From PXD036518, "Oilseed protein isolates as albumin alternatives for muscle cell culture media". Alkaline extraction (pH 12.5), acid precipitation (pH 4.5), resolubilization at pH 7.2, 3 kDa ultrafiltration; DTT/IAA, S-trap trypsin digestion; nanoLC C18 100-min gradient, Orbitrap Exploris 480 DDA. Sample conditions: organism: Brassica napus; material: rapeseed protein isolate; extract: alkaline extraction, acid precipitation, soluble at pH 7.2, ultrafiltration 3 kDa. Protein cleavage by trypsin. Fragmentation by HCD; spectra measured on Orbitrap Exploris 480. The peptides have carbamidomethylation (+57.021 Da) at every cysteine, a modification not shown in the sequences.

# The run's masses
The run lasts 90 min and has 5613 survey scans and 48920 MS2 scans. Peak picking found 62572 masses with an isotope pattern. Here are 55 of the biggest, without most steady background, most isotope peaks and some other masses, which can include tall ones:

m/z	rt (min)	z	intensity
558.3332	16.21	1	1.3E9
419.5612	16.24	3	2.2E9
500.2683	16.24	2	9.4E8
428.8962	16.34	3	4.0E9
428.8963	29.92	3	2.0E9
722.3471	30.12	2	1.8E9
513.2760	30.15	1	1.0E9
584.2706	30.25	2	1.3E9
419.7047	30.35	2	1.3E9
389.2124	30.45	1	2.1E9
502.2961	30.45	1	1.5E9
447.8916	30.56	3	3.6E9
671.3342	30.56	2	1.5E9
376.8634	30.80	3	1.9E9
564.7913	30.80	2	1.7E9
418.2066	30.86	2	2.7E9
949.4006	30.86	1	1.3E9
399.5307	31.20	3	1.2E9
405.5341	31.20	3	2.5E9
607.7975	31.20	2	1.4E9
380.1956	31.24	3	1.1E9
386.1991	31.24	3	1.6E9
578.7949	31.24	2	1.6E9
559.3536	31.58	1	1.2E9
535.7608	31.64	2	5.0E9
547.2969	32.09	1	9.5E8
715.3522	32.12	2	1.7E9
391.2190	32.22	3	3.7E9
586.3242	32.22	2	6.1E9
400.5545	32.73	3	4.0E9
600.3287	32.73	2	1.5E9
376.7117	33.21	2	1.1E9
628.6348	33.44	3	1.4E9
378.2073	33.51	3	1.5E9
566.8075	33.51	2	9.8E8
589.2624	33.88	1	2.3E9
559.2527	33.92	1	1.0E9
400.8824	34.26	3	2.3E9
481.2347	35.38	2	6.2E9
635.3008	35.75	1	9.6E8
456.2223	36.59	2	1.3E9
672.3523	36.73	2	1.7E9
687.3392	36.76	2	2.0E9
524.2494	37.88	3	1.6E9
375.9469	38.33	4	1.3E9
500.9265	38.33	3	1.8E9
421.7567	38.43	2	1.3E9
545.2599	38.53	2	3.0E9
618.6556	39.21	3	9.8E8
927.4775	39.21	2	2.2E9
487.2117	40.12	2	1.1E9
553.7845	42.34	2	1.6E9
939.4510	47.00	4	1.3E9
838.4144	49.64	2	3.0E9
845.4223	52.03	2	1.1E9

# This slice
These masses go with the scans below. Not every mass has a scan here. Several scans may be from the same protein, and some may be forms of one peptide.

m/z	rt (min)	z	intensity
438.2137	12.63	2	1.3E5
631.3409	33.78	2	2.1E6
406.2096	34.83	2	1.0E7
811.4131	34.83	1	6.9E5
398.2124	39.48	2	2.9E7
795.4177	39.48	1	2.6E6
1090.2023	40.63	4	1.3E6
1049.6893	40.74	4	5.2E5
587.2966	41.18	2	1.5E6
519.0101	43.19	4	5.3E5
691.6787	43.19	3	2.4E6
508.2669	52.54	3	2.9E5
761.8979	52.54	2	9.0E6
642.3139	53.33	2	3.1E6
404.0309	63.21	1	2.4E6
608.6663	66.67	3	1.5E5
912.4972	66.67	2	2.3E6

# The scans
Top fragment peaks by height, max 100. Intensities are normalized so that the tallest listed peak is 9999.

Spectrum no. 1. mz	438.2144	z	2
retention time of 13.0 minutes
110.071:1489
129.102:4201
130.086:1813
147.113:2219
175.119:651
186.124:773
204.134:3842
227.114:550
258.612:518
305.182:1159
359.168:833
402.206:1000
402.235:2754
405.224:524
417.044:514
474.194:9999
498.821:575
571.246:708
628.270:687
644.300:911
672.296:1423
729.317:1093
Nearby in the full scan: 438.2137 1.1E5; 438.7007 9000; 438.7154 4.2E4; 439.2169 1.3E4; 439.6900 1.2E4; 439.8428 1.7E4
Fragment ions: 474.194 b4, 129.102 y1-H2O, 204.134 y2, 402.235 y4, 147.113 y1, 130.086 y1-NH3, 672.296 b6, 305.182 y3, 729.317 b7, 644.300 a6, 359.168 b3, 186.124 y2-H2O, 571.246 b5, 227.114 b2-NH3
Shortlist:
- SRDDPTGK (confidence 99%)
From: Myrosinase-associated protein (HID58_020627, A0ABQ8CU55)

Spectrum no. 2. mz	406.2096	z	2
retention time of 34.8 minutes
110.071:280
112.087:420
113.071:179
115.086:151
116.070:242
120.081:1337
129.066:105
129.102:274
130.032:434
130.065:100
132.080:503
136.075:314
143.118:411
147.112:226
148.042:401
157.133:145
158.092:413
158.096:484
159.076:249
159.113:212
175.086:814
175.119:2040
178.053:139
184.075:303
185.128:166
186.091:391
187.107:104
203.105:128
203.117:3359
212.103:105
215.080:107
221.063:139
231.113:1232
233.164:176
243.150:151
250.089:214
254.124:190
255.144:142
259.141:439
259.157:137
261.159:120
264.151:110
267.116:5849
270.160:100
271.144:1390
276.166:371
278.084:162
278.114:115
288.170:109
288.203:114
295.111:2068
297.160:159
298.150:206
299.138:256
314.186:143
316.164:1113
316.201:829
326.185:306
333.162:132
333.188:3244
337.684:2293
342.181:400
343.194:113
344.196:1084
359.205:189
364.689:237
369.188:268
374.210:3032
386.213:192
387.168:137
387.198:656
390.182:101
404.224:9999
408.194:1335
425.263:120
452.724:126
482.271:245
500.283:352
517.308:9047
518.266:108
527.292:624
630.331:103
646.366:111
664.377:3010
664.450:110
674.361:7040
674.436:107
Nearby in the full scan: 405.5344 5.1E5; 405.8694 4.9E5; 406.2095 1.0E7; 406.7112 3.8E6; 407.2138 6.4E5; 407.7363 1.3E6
Fragment ions: 404.224 y4, 517.308 y5, 267.116 a2, 333.188 y3, 374.210 p-CH4SO^2, 664.377 y6, 295.111 b2, 175.119 y1, 120.081 imm F, 408.194 b3, 231.113 b2-CH4SO, 316.164 y3-NH3, 344.196 b3-CH4SO, 387.198 y4-NH3, 259.141 y2-NH3, 112.087 imm R-NH3, 158.092 y1-NH3, 276.166 y2, 500.283 y5-NH3, 159.076 internal GT, 386.213 y4-H2O, 233.164 internal FL-CO, 185.128 internal LA, 157.133 internal LA-CO, 259.157 y5^2, 261.159 internal FL, 343.194 internal LAGT, 646.366 y6-H2O, 129.066 internal AG, 390.182 b3-H2O
Shortlist:
- M[+15.9949]FLAGTR (confidence 99%)
From: Myrosinase-associated protein (HID58_020627, A0ABQ8CU55)

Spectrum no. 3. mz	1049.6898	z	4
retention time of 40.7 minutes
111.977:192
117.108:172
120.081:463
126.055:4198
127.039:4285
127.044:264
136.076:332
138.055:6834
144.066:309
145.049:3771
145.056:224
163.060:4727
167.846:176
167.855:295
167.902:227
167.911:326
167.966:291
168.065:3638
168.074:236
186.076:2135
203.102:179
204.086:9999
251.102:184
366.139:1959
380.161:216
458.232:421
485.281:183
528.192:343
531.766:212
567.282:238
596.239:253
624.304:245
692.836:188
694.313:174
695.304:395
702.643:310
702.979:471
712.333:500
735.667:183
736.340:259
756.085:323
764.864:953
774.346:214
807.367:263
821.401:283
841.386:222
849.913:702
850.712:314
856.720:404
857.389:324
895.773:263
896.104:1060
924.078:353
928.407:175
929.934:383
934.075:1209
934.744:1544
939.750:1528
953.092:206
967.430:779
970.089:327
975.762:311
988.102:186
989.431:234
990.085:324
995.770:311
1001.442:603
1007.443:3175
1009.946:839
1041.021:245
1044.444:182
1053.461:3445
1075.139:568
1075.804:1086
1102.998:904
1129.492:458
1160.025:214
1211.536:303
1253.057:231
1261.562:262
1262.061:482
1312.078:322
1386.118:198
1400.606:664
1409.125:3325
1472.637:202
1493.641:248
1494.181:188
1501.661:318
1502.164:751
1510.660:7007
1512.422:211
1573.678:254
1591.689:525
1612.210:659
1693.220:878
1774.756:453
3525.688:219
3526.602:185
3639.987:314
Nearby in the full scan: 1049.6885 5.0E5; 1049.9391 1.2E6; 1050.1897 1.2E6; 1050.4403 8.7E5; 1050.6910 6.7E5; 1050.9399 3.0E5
Fragment ions: 204.086 oxonium HexNAc, 1510.660 Y1^2, 138.055 oxonium HexNAc fragment, 168.065 oxonium HexNAc-2H2O, 1053.461 y19^2, 1409.125 Y0^2, 1007.443 Y1^3, 186.076 oxonium HexNAc-H2O, 366.139 oxonium HexHexNAc, 939.750 Y0^3, 764.864 y14^2, 1102.998 y20^2, 1693.220 Y3^2, 1009.946 y18^2, 849.913 y16^2, 1612.210 Y2^2, 1001.442 y18-NH3^2, 1075.139 Y2^3, 712.333 b6, 702.979 y19^3 isotope, 120.081 imm F, 458.232 y8^2, 695.304 b6-NH3, 929.934 y17^2, 528.192 oxonium Hex2HexNAc, 136.076 imm Y, 702.643 y19^3, 144.066 oxonium HexNAc fragment, 821.401 y15^2, 807.367 y22^3, 736.340 y13^2, 596.239 b5-NH3, 624.304 y11^2, 567.282 y10^2, 380.161 b3-H2O, 1160.025 y21^2, 531.766 y9^2, 692.836 y12^2, 251.102 b2, 735.667 y20^3, 485.281 y4, 1044.444 y19-H2O^2, 694.313 b6-H2O
Shortlist:
- YSFTN[+1378.4757]VSCCGIGSHNAFGCGRPNVR (confidence 90%)
From: a variant or close relative of Myrosinase-associated protein (HID58_020627, A0ABQ8CU55)

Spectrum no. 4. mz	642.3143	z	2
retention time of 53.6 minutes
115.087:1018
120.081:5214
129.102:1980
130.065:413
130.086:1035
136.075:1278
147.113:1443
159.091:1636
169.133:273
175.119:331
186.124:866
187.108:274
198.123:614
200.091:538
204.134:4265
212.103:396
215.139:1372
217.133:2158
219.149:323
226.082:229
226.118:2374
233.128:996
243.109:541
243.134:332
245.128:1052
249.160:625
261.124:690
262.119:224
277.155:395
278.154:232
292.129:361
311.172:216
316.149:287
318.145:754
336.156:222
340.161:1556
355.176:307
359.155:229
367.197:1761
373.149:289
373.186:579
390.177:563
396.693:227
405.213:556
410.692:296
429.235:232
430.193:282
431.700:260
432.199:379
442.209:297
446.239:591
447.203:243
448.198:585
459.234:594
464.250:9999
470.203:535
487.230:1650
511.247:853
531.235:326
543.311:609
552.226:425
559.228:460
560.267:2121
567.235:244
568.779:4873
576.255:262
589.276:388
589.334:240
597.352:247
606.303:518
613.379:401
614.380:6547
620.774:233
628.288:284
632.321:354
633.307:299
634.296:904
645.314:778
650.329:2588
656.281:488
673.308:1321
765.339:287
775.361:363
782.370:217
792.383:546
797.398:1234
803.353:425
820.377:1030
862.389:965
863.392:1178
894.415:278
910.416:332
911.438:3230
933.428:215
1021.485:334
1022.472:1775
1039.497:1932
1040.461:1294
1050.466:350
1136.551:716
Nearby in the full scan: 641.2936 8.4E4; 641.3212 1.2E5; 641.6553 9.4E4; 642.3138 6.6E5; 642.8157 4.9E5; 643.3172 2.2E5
Fragment ions: 464.250 y4, 120.081 imm F, 568.779 y9^2, 204.134 y2, 911.438 y7, 650.329 y5, 226.118 internal PQ, 217.133 a2, 560.267 y9-NH3^2, 129.102 y1-H2O, 1039.497 y8, 1022.472 y8-NH3, 367.197 y3, 487.230 b4, 159.091 imm W, 340.161 internal PQN, 147.113 y1, 673.308 internal PQNFW, 136.075 imm Y, 797.398 y6, 245.128 b2, 130.086 y1-NH3, 820.377 b6, 233.128 internal PY-CO, 634.296 b5, 186.124 y2-H2O, 318.145 internal PYG, 1136.551 y9, 261.124 internal PY, 198.123 internal PQ-CO, 459.234 a4, 446.239 y4-H2O, 448.198 internal NFW, 373.186 b3, 390.177 internal QNF, 792.383 a6, 243.109 internal QN, 470.203 b4-NH3, 606.303 a5, 803.353 b6-NH3, 355.176 b3-H2O, 633.307 p-H2O^2, 894.415 y7-NH3, 187.108 y2-NH3, 576.255 internal QNFW, 447.203 internal WPY, 262.119 internal NF
Shortlist:
- FPQNFWPYGK (confidence 99%)
From: Myrosinase-associated protein (HID58_020627, A0ABQ8CU55)

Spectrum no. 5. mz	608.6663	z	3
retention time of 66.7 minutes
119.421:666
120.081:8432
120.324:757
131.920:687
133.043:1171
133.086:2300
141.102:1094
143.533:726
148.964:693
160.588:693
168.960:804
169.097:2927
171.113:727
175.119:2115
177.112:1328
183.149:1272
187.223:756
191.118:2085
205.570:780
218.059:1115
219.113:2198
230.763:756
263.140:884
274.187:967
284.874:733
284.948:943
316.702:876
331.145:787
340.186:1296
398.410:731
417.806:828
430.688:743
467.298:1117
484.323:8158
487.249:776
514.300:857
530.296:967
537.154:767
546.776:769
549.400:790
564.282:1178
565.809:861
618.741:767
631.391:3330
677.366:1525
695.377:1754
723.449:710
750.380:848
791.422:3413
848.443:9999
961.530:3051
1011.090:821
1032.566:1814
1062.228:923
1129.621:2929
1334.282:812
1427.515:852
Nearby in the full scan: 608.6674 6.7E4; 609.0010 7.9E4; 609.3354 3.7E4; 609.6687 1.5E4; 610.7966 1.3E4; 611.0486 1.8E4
Fragment ions: 848.443 y7, 120.081 imm F, 484.323 y4, 791.422 y6, 631.391 y5, 961.530 y8, 1129.621 y10, 169.097 internal PA, 219.113 b2, 175.119 y1, 191.118 a2, 1032.566 y9, 695.377 b6, 677.366 b6-H2O, 564.282 b5-H2O, 133.043 imm C(cam), 467.298 y4-NH3, 218.059 internal GC, 141.102 internal PA-CO, 274.187 y2, 263.140 internal VY, 331.145 internal LGC, 171.113 internal AV
Shortlist:
- FAVYTLPALGCFPIVR (confidence 99%)
From: a variant or close relative of Myrosinase-associated protein (HID58_020627, A0ABQ8CU55)

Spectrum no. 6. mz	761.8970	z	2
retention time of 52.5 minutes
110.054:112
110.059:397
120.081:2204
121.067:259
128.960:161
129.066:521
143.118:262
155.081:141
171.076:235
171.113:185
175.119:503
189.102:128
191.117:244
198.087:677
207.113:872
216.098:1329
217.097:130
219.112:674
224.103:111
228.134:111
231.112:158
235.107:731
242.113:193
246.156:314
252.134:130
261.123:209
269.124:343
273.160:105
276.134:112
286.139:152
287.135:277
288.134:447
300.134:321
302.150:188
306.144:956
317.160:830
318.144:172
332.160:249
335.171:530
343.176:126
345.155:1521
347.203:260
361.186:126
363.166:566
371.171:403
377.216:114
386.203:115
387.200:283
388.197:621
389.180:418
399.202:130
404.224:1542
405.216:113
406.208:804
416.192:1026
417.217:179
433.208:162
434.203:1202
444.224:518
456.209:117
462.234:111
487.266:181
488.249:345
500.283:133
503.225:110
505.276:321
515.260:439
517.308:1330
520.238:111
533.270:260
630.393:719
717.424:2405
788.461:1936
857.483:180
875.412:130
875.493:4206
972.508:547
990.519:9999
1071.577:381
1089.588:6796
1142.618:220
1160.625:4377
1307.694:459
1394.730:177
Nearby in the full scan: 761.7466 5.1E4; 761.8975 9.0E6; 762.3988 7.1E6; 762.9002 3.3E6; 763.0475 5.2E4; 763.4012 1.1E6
Fragment ions: 990.519 y10, 1089.588 y11, 1160.625 y12, 875.493 y9, 717.424 y7, 120.081 imm F, 788.461 y8, 404.224 y4, 345.155 b4-H2O, 517.308 y5, 216.098 b3, 434.203 b5, 416.192 b5-H2O, 306.144 internal ASF, 207.113 internal SF-CO, 406.208 a5, 235.107 internal SF, 630.393 y6, 198.087 b3-H2O, 219.112 internal FA, 363.166 b4, 972.508 y10-H2O, 335.171 a4, 129.066 b2, 175.119 y1, 1307.694 y13, 288.134 internal ASF-H2O, 515.260 b6-H2O, 1071.577 y11-H2O, 505.276 a6, 246.156 y2, 387.200 y4-NH3, 143.118 internal AV-CO, 533.270 b6, 347.203 y3, 191.117 internal FA-CO, 1142.618 y12-H2O, 171.113 internal AV, 857.483 y9-H2O, 1394.730 y14, 433.208 internal FAVD, 286.139 internal AVD, 500.283 y5-NH3, 217.097 internal SF-H2O, 405.216 internal SFAV
Shortlist:
- GASFAVDSASILGTAR (confidence 99%)
From: Myrosinase-associated protein (HID58_020627, A0ABQ8CU55)

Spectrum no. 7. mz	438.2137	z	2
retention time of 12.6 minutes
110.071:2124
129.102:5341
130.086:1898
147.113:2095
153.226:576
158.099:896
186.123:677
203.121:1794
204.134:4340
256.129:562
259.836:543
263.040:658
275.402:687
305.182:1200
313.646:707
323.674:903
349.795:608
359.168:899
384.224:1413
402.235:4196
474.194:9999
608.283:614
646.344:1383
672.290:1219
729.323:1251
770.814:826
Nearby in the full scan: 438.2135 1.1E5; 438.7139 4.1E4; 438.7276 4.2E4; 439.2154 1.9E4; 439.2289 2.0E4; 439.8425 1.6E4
The same precursor as scan 1 and at about the same time. Recurring here: scan 1's b3, b4, b6, y1, y2, y3 and y4.
Fragment ions: 474.194 b4, 129.102 y1-H2O, 204.134 y2, 402.235 y4, 147.113 y1, 130.086 y1-NH3, 384.224 y4-H2O, 672.290 b6, 305.182 y3, 359.168 b3, 186.123 y2-H2O, 256.129 internal PTG
Shortlist:
- SRDDPTGK (confidence 99%)
From: Myrosinase-associated protein (HID58_020627, A0ABQ8CU55)

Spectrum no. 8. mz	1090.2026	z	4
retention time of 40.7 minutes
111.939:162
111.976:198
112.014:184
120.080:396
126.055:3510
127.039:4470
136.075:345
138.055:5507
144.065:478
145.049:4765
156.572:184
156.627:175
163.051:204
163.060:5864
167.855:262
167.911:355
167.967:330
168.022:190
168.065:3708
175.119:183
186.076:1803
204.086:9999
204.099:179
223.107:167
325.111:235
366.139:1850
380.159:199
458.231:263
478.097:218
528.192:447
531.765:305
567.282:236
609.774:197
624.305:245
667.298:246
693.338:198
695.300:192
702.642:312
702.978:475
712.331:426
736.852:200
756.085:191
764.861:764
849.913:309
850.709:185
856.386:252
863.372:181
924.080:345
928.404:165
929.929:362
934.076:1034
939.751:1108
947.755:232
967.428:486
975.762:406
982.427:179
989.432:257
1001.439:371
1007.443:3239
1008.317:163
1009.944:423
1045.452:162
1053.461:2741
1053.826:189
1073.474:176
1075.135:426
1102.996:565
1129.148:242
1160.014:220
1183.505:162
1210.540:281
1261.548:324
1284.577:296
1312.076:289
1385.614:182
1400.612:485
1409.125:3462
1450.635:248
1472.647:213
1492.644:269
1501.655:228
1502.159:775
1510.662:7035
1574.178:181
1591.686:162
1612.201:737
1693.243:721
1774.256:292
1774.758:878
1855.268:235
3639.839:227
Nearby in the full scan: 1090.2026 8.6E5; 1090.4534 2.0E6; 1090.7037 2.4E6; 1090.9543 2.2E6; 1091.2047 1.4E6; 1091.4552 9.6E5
Fragment ions: 204.086 oxonium HexNAc, 1510.662 Y1^2, 138.055 oxonium HexNAc fragment, 168.065 oxonium HexNAc-2H2O, 1409.125 Y0^2, 1007.443 Y1^3, 1053.461 y19^2, 366.139 oxonium HexHexNAc, 186.076 oxonium HexNAc-H2O, 939.751 Y0^3, 1774.758 Y4^2 isotope, 764.861 y14^2, 1612.201 Y2^2, 1102.996 y20^2, 144.065 oxonium HexNAc fragment, 702.978 y19^3 isotope, 528.192 oxonium Hex2HexNAc, 1075.135 Y2^3, 712.331 b6, 1009.944 y18^2, 120.080 imm F, 1001.439 y18-NH3^2, 929.929 y17^2, 136.075 imm Y, 702.642 y19^3, 849.913 y16^2, 531.765 y9^2, 1774.256 Y4^2, 1210.540 y22^2, 458.231 y8^2, 856.386 y23^3, 624.305 y11^2, 1129.148 Y3^3, 567.282 y10^2, 1855.268 Y5^2, 1160.014 y21^2, 380.159 b3-H2O, 695.300 b6-NH3, 175.119 y1, 223.107 a2
Shortlist:
- YSFTN[+1540.5285]VSCCGIGSHNAFGCGRPNVR (confidence 90%)
From: a variant or close relative of Myrosinase-associated protein (HID58_020627, A0ABQ8CU55)

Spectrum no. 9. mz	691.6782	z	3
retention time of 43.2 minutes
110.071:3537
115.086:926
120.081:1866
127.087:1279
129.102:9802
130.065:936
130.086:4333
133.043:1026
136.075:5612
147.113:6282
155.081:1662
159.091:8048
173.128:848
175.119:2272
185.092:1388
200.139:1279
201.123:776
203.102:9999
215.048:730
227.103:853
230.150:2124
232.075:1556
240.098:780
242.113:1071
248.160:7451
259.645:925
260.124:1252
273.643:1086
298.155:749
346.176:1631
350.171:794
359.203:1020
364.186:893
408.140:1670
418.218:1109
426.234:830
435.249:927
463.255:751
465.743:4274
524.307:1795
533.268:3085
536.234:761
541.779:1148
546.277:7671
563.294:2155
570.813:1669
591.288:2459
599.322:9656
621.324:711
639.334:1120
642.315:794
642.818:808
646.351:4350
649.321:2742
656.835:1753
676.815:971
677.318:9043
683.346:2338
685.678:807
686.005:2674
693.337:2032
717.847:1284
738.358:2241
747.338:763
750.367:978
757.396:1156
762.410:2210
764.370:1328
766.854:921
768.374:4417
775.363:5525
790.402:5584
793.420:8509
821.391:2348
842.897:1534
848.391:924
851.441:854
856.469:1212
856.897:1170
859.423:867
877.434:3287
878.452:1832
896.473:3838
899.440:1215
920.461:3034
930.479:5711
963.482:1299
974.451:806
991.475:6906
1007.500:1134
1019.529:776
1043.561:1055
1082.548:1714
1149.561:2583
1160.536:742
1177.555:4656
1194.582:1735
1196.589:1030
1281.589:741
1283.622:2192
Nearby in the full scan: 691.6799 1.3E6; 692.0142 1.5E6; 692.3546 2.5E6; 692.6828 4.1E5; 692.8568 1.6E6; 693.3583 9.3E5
Fragment ions: 129.102 y1-H2O, 677.318 b5, 159.091 imm W, 546.277 b4, 248.160 y2, 991.475 b8, 147.113 y1, 136.075 imm Y, 790.402 b6, 775.363 b12^2, 1177.555 b9, 768.374 y6, 130.086 y1-NH3, 896.473 y7, 877.434 b7, 533.268 y8-NH3^2, 649.321 a5, 686.005 p-NH3^3, 1149.561 a9, 762.410 a6, 1283.622 y10, 230.150 y2-H2O, 120.081 imm F, 878.452 y7-H2O, 524.307 y4, 1082.548 y8, 408.140 internal EDY, 963.482 a8, 717.847 b11^2, 856.897 b13^2, 541.779 y8^2, 639.334 y5, 418.218 b3, 273.643 b4^2, 1196.589 y9, 750.367 y6-H2O, 766.854 b12-NH3^2, 859.423 b7-H2O, 173.128 internal IS-CO, 642.818 y10^2 isotope, 685.678 p-H2O^3, 974.451 b8-NH3, 642.315 y10^2, 201.123 internal IS, 536.234 internal KEDY, 1160.536 b9-NH3, 621.324 y5-H2O
Shortlist:
- RFNQMISNWKEDYITK (confidence 99%)
From: Myrosinase-associated protein (HID58_020627, A0ABQ8CU55)

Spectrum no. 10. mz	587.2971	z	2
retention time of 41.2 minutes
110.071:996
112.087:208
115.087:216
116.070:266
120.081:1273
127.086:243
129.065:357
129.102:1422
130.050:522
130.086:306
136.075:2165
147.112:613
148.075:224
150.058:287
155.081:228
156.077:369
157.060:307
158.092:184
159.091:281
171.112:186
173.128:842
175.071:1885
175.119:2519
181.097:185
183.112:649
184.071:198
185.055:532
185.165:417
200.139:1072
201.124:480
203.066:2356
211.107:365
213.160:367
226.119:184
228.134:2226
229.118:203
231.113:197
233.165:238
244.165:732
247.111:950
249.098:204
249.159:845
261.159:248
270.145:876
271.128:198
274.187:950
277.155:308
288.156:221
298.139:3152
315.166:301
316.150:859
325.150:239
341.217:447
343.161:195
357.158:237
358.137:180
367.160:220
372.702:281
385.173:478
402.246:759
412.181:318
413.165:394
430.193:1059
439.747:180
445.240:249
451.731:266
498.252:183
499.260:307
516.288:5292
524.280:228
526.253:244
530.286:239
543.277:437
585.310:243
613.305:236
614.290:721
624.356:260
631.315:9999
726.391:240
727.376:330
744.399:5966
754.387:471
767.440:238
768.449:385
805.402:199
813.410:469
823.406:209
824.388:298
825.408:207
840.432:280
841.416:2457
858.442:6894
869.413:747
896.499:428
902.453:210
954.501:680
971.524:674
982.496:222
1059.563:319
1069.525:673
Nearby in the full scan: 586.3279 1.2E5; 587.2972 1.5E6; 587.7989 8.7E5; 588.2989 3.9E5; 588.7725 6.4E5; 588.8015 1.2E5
Fragment ions: 631.315 y5, 858.442 y7, 744.399 y6, 516.288 y4, 298.139 b3-H2O, 175.119 y1, 841.416 y7-NH3, 203.066 b2, 228.134 internal LN, 175.071 a2, 200.139 internal LN-CO, 430.193 b4, 274.187 y2, 316.150 b3, 173.128 internal SL-CO, 402.246 y3, 614.290 y5-NH3, 954.501 y8-NH3, 971.524 y8, 183.112 internal SL-H2O, 185.055 b2-H2O, 201.124 internal SL, 341.217 internal LNL, 543.277 b5, 413.165 b4-NH3, 727.376 y6-NH3, 412.181 b4-H2O, 499.260 y4-NH3, 315.166 internal SLN, 372.702 y6^2, 526.253 b5-NH3, 288.156 a3, 112.087 imm R-NH3, 229.118 internal LN[+0.9840], 343.161 internal NLN[+0.9840], 158.092 y1-NH3, 358.137 internal N[+0.9840]NQ
Shortlist:
- DSLNLN[+0.9840]NQVR (confidence 99%)
From: Myrosinase-associated protein (HID58_020627, A0ABQ8CU55)

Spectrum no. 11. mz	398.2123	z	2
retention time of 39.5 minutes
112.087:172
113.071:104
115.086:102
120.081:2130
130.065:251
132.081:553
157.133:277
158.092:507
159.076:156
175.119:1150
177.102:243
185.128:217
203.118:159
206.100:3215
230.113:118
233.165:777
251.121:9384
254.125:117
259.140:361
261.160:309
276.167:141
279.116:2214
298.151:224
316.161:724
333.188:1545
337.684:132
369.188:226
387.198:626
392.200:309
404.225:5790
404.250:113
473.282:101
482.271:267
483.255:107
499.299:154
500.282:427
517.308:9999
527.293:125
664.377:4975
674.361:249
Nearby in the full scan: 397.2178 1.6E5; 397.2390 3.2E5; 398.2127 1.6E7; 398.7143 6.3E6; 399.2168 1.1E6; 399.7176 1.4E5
Against scan 2, this peptide measures about 15.99 Da lighter. Shared peaks include that scan's y1, y2, y3, y4, y5 and y6. Shifted by that mass: that scan's b2 to 279.116, b3 to 392.200.
Fragment ions: 517.308 y5, 251.121 a2, 404.225 y4, 664.377 y6, 279.116 b2, 120.081 imm F, 333.188 y3, 175.119 y1, 233.165 internal FL-CO, 316.161 y3-NH3, 387.198 y4-NH3, 158.092 y1-NH3, 500.282 y5-NH3, 259.140 y2-NH3, 261.160 internal FL, 392.200 b3, 157.133 internal LA-CO, 185.128 internal LA, 112.087 imm R-NH3, 159.076 internal GT, 499.299 y5-H2O, 276.167 y2, 230.113 internal AGT
Shortlist:
- MFLAGTR (confidence 99%)
From: Myrosinase-associated protein (HID58_020627, A0ABQ8CU55)

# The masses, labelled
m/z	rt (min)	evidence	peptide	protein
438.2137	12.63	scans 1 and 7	SRDDPTGK	Myrosinase-associated protein (A0ABQ8CU55)
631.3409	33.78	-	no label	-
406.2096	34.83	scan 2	M[+15.9949]FLAGTR	Myrosinase-associated protein (A0ABQ8CU55)
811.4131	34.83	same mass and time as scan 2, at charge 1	M[+15.9949]FLAGTR	Myrosinase-associated protein (A0ABQ8CU55)
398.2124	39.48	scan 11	MFLAGTR	Myrosinase-associated protein (A0ABQ8CU55)
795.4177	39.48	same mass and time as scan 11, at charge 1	MFLAGTR	Myrosinase-associated protein (A0ABQ8CU55)
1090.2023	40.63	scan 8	YSFTN[+1540.5285]VSCCGIGSHNAFGCGRPNVR	a variant or close relative of Myrosinase-associated protein (A0ABQ8CU55)
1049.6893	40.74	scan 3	YSFTN[+1378.4757]VSCCGIGSHNAFGCGRPNVR	a variant or close relative of Myrosinase-associated protein (A0ABQ8CU55)
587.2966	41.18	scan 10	DSLNLN[+0.9840]NQVR	Myrosinase-associated protein (A0ABQ8CU55)
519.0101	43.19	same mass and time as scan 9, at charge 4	RFNQMISNWKEDYITK	Myrosinase-associated protein (A0ABQ8CU55)
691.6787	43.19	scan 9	RFNQMISNWKEDYITK	Myrosinase-associated protein (A0ABQ8CU55)
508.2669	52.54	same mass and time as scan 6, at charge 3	GASFAVDSASILGTAR	Myrosinase-associated protein (A0ABQ8CU55)
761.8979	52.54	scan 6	GASFAVDSASILGTAR	Myrosinase-associated protein (A0ABQ8CU55)
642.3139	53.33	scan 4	FPQNFWPYGK	Myrosinase-associated protein (A0ABQ8CU55)
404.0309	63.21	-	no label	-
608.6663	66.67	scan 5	FAVYTLPALGCFPIVR	a variant or close relative of Myrosinase-associated protein (A0ABQ8CU55)
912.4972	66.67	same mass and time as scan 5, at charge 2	FAVYTLPALGCFPIVR	a variant or close relative of Myrosinase-associated protein (A0ABQ8CU55)

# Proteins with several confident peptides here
- Scans 1, 2, 3, 4, 5, 6, 7, 8, 9, 10 and 11: 8 peptides of Myrosinase-associated protein (HID58_020627, A0ABQ8CU55) or of its close relatives.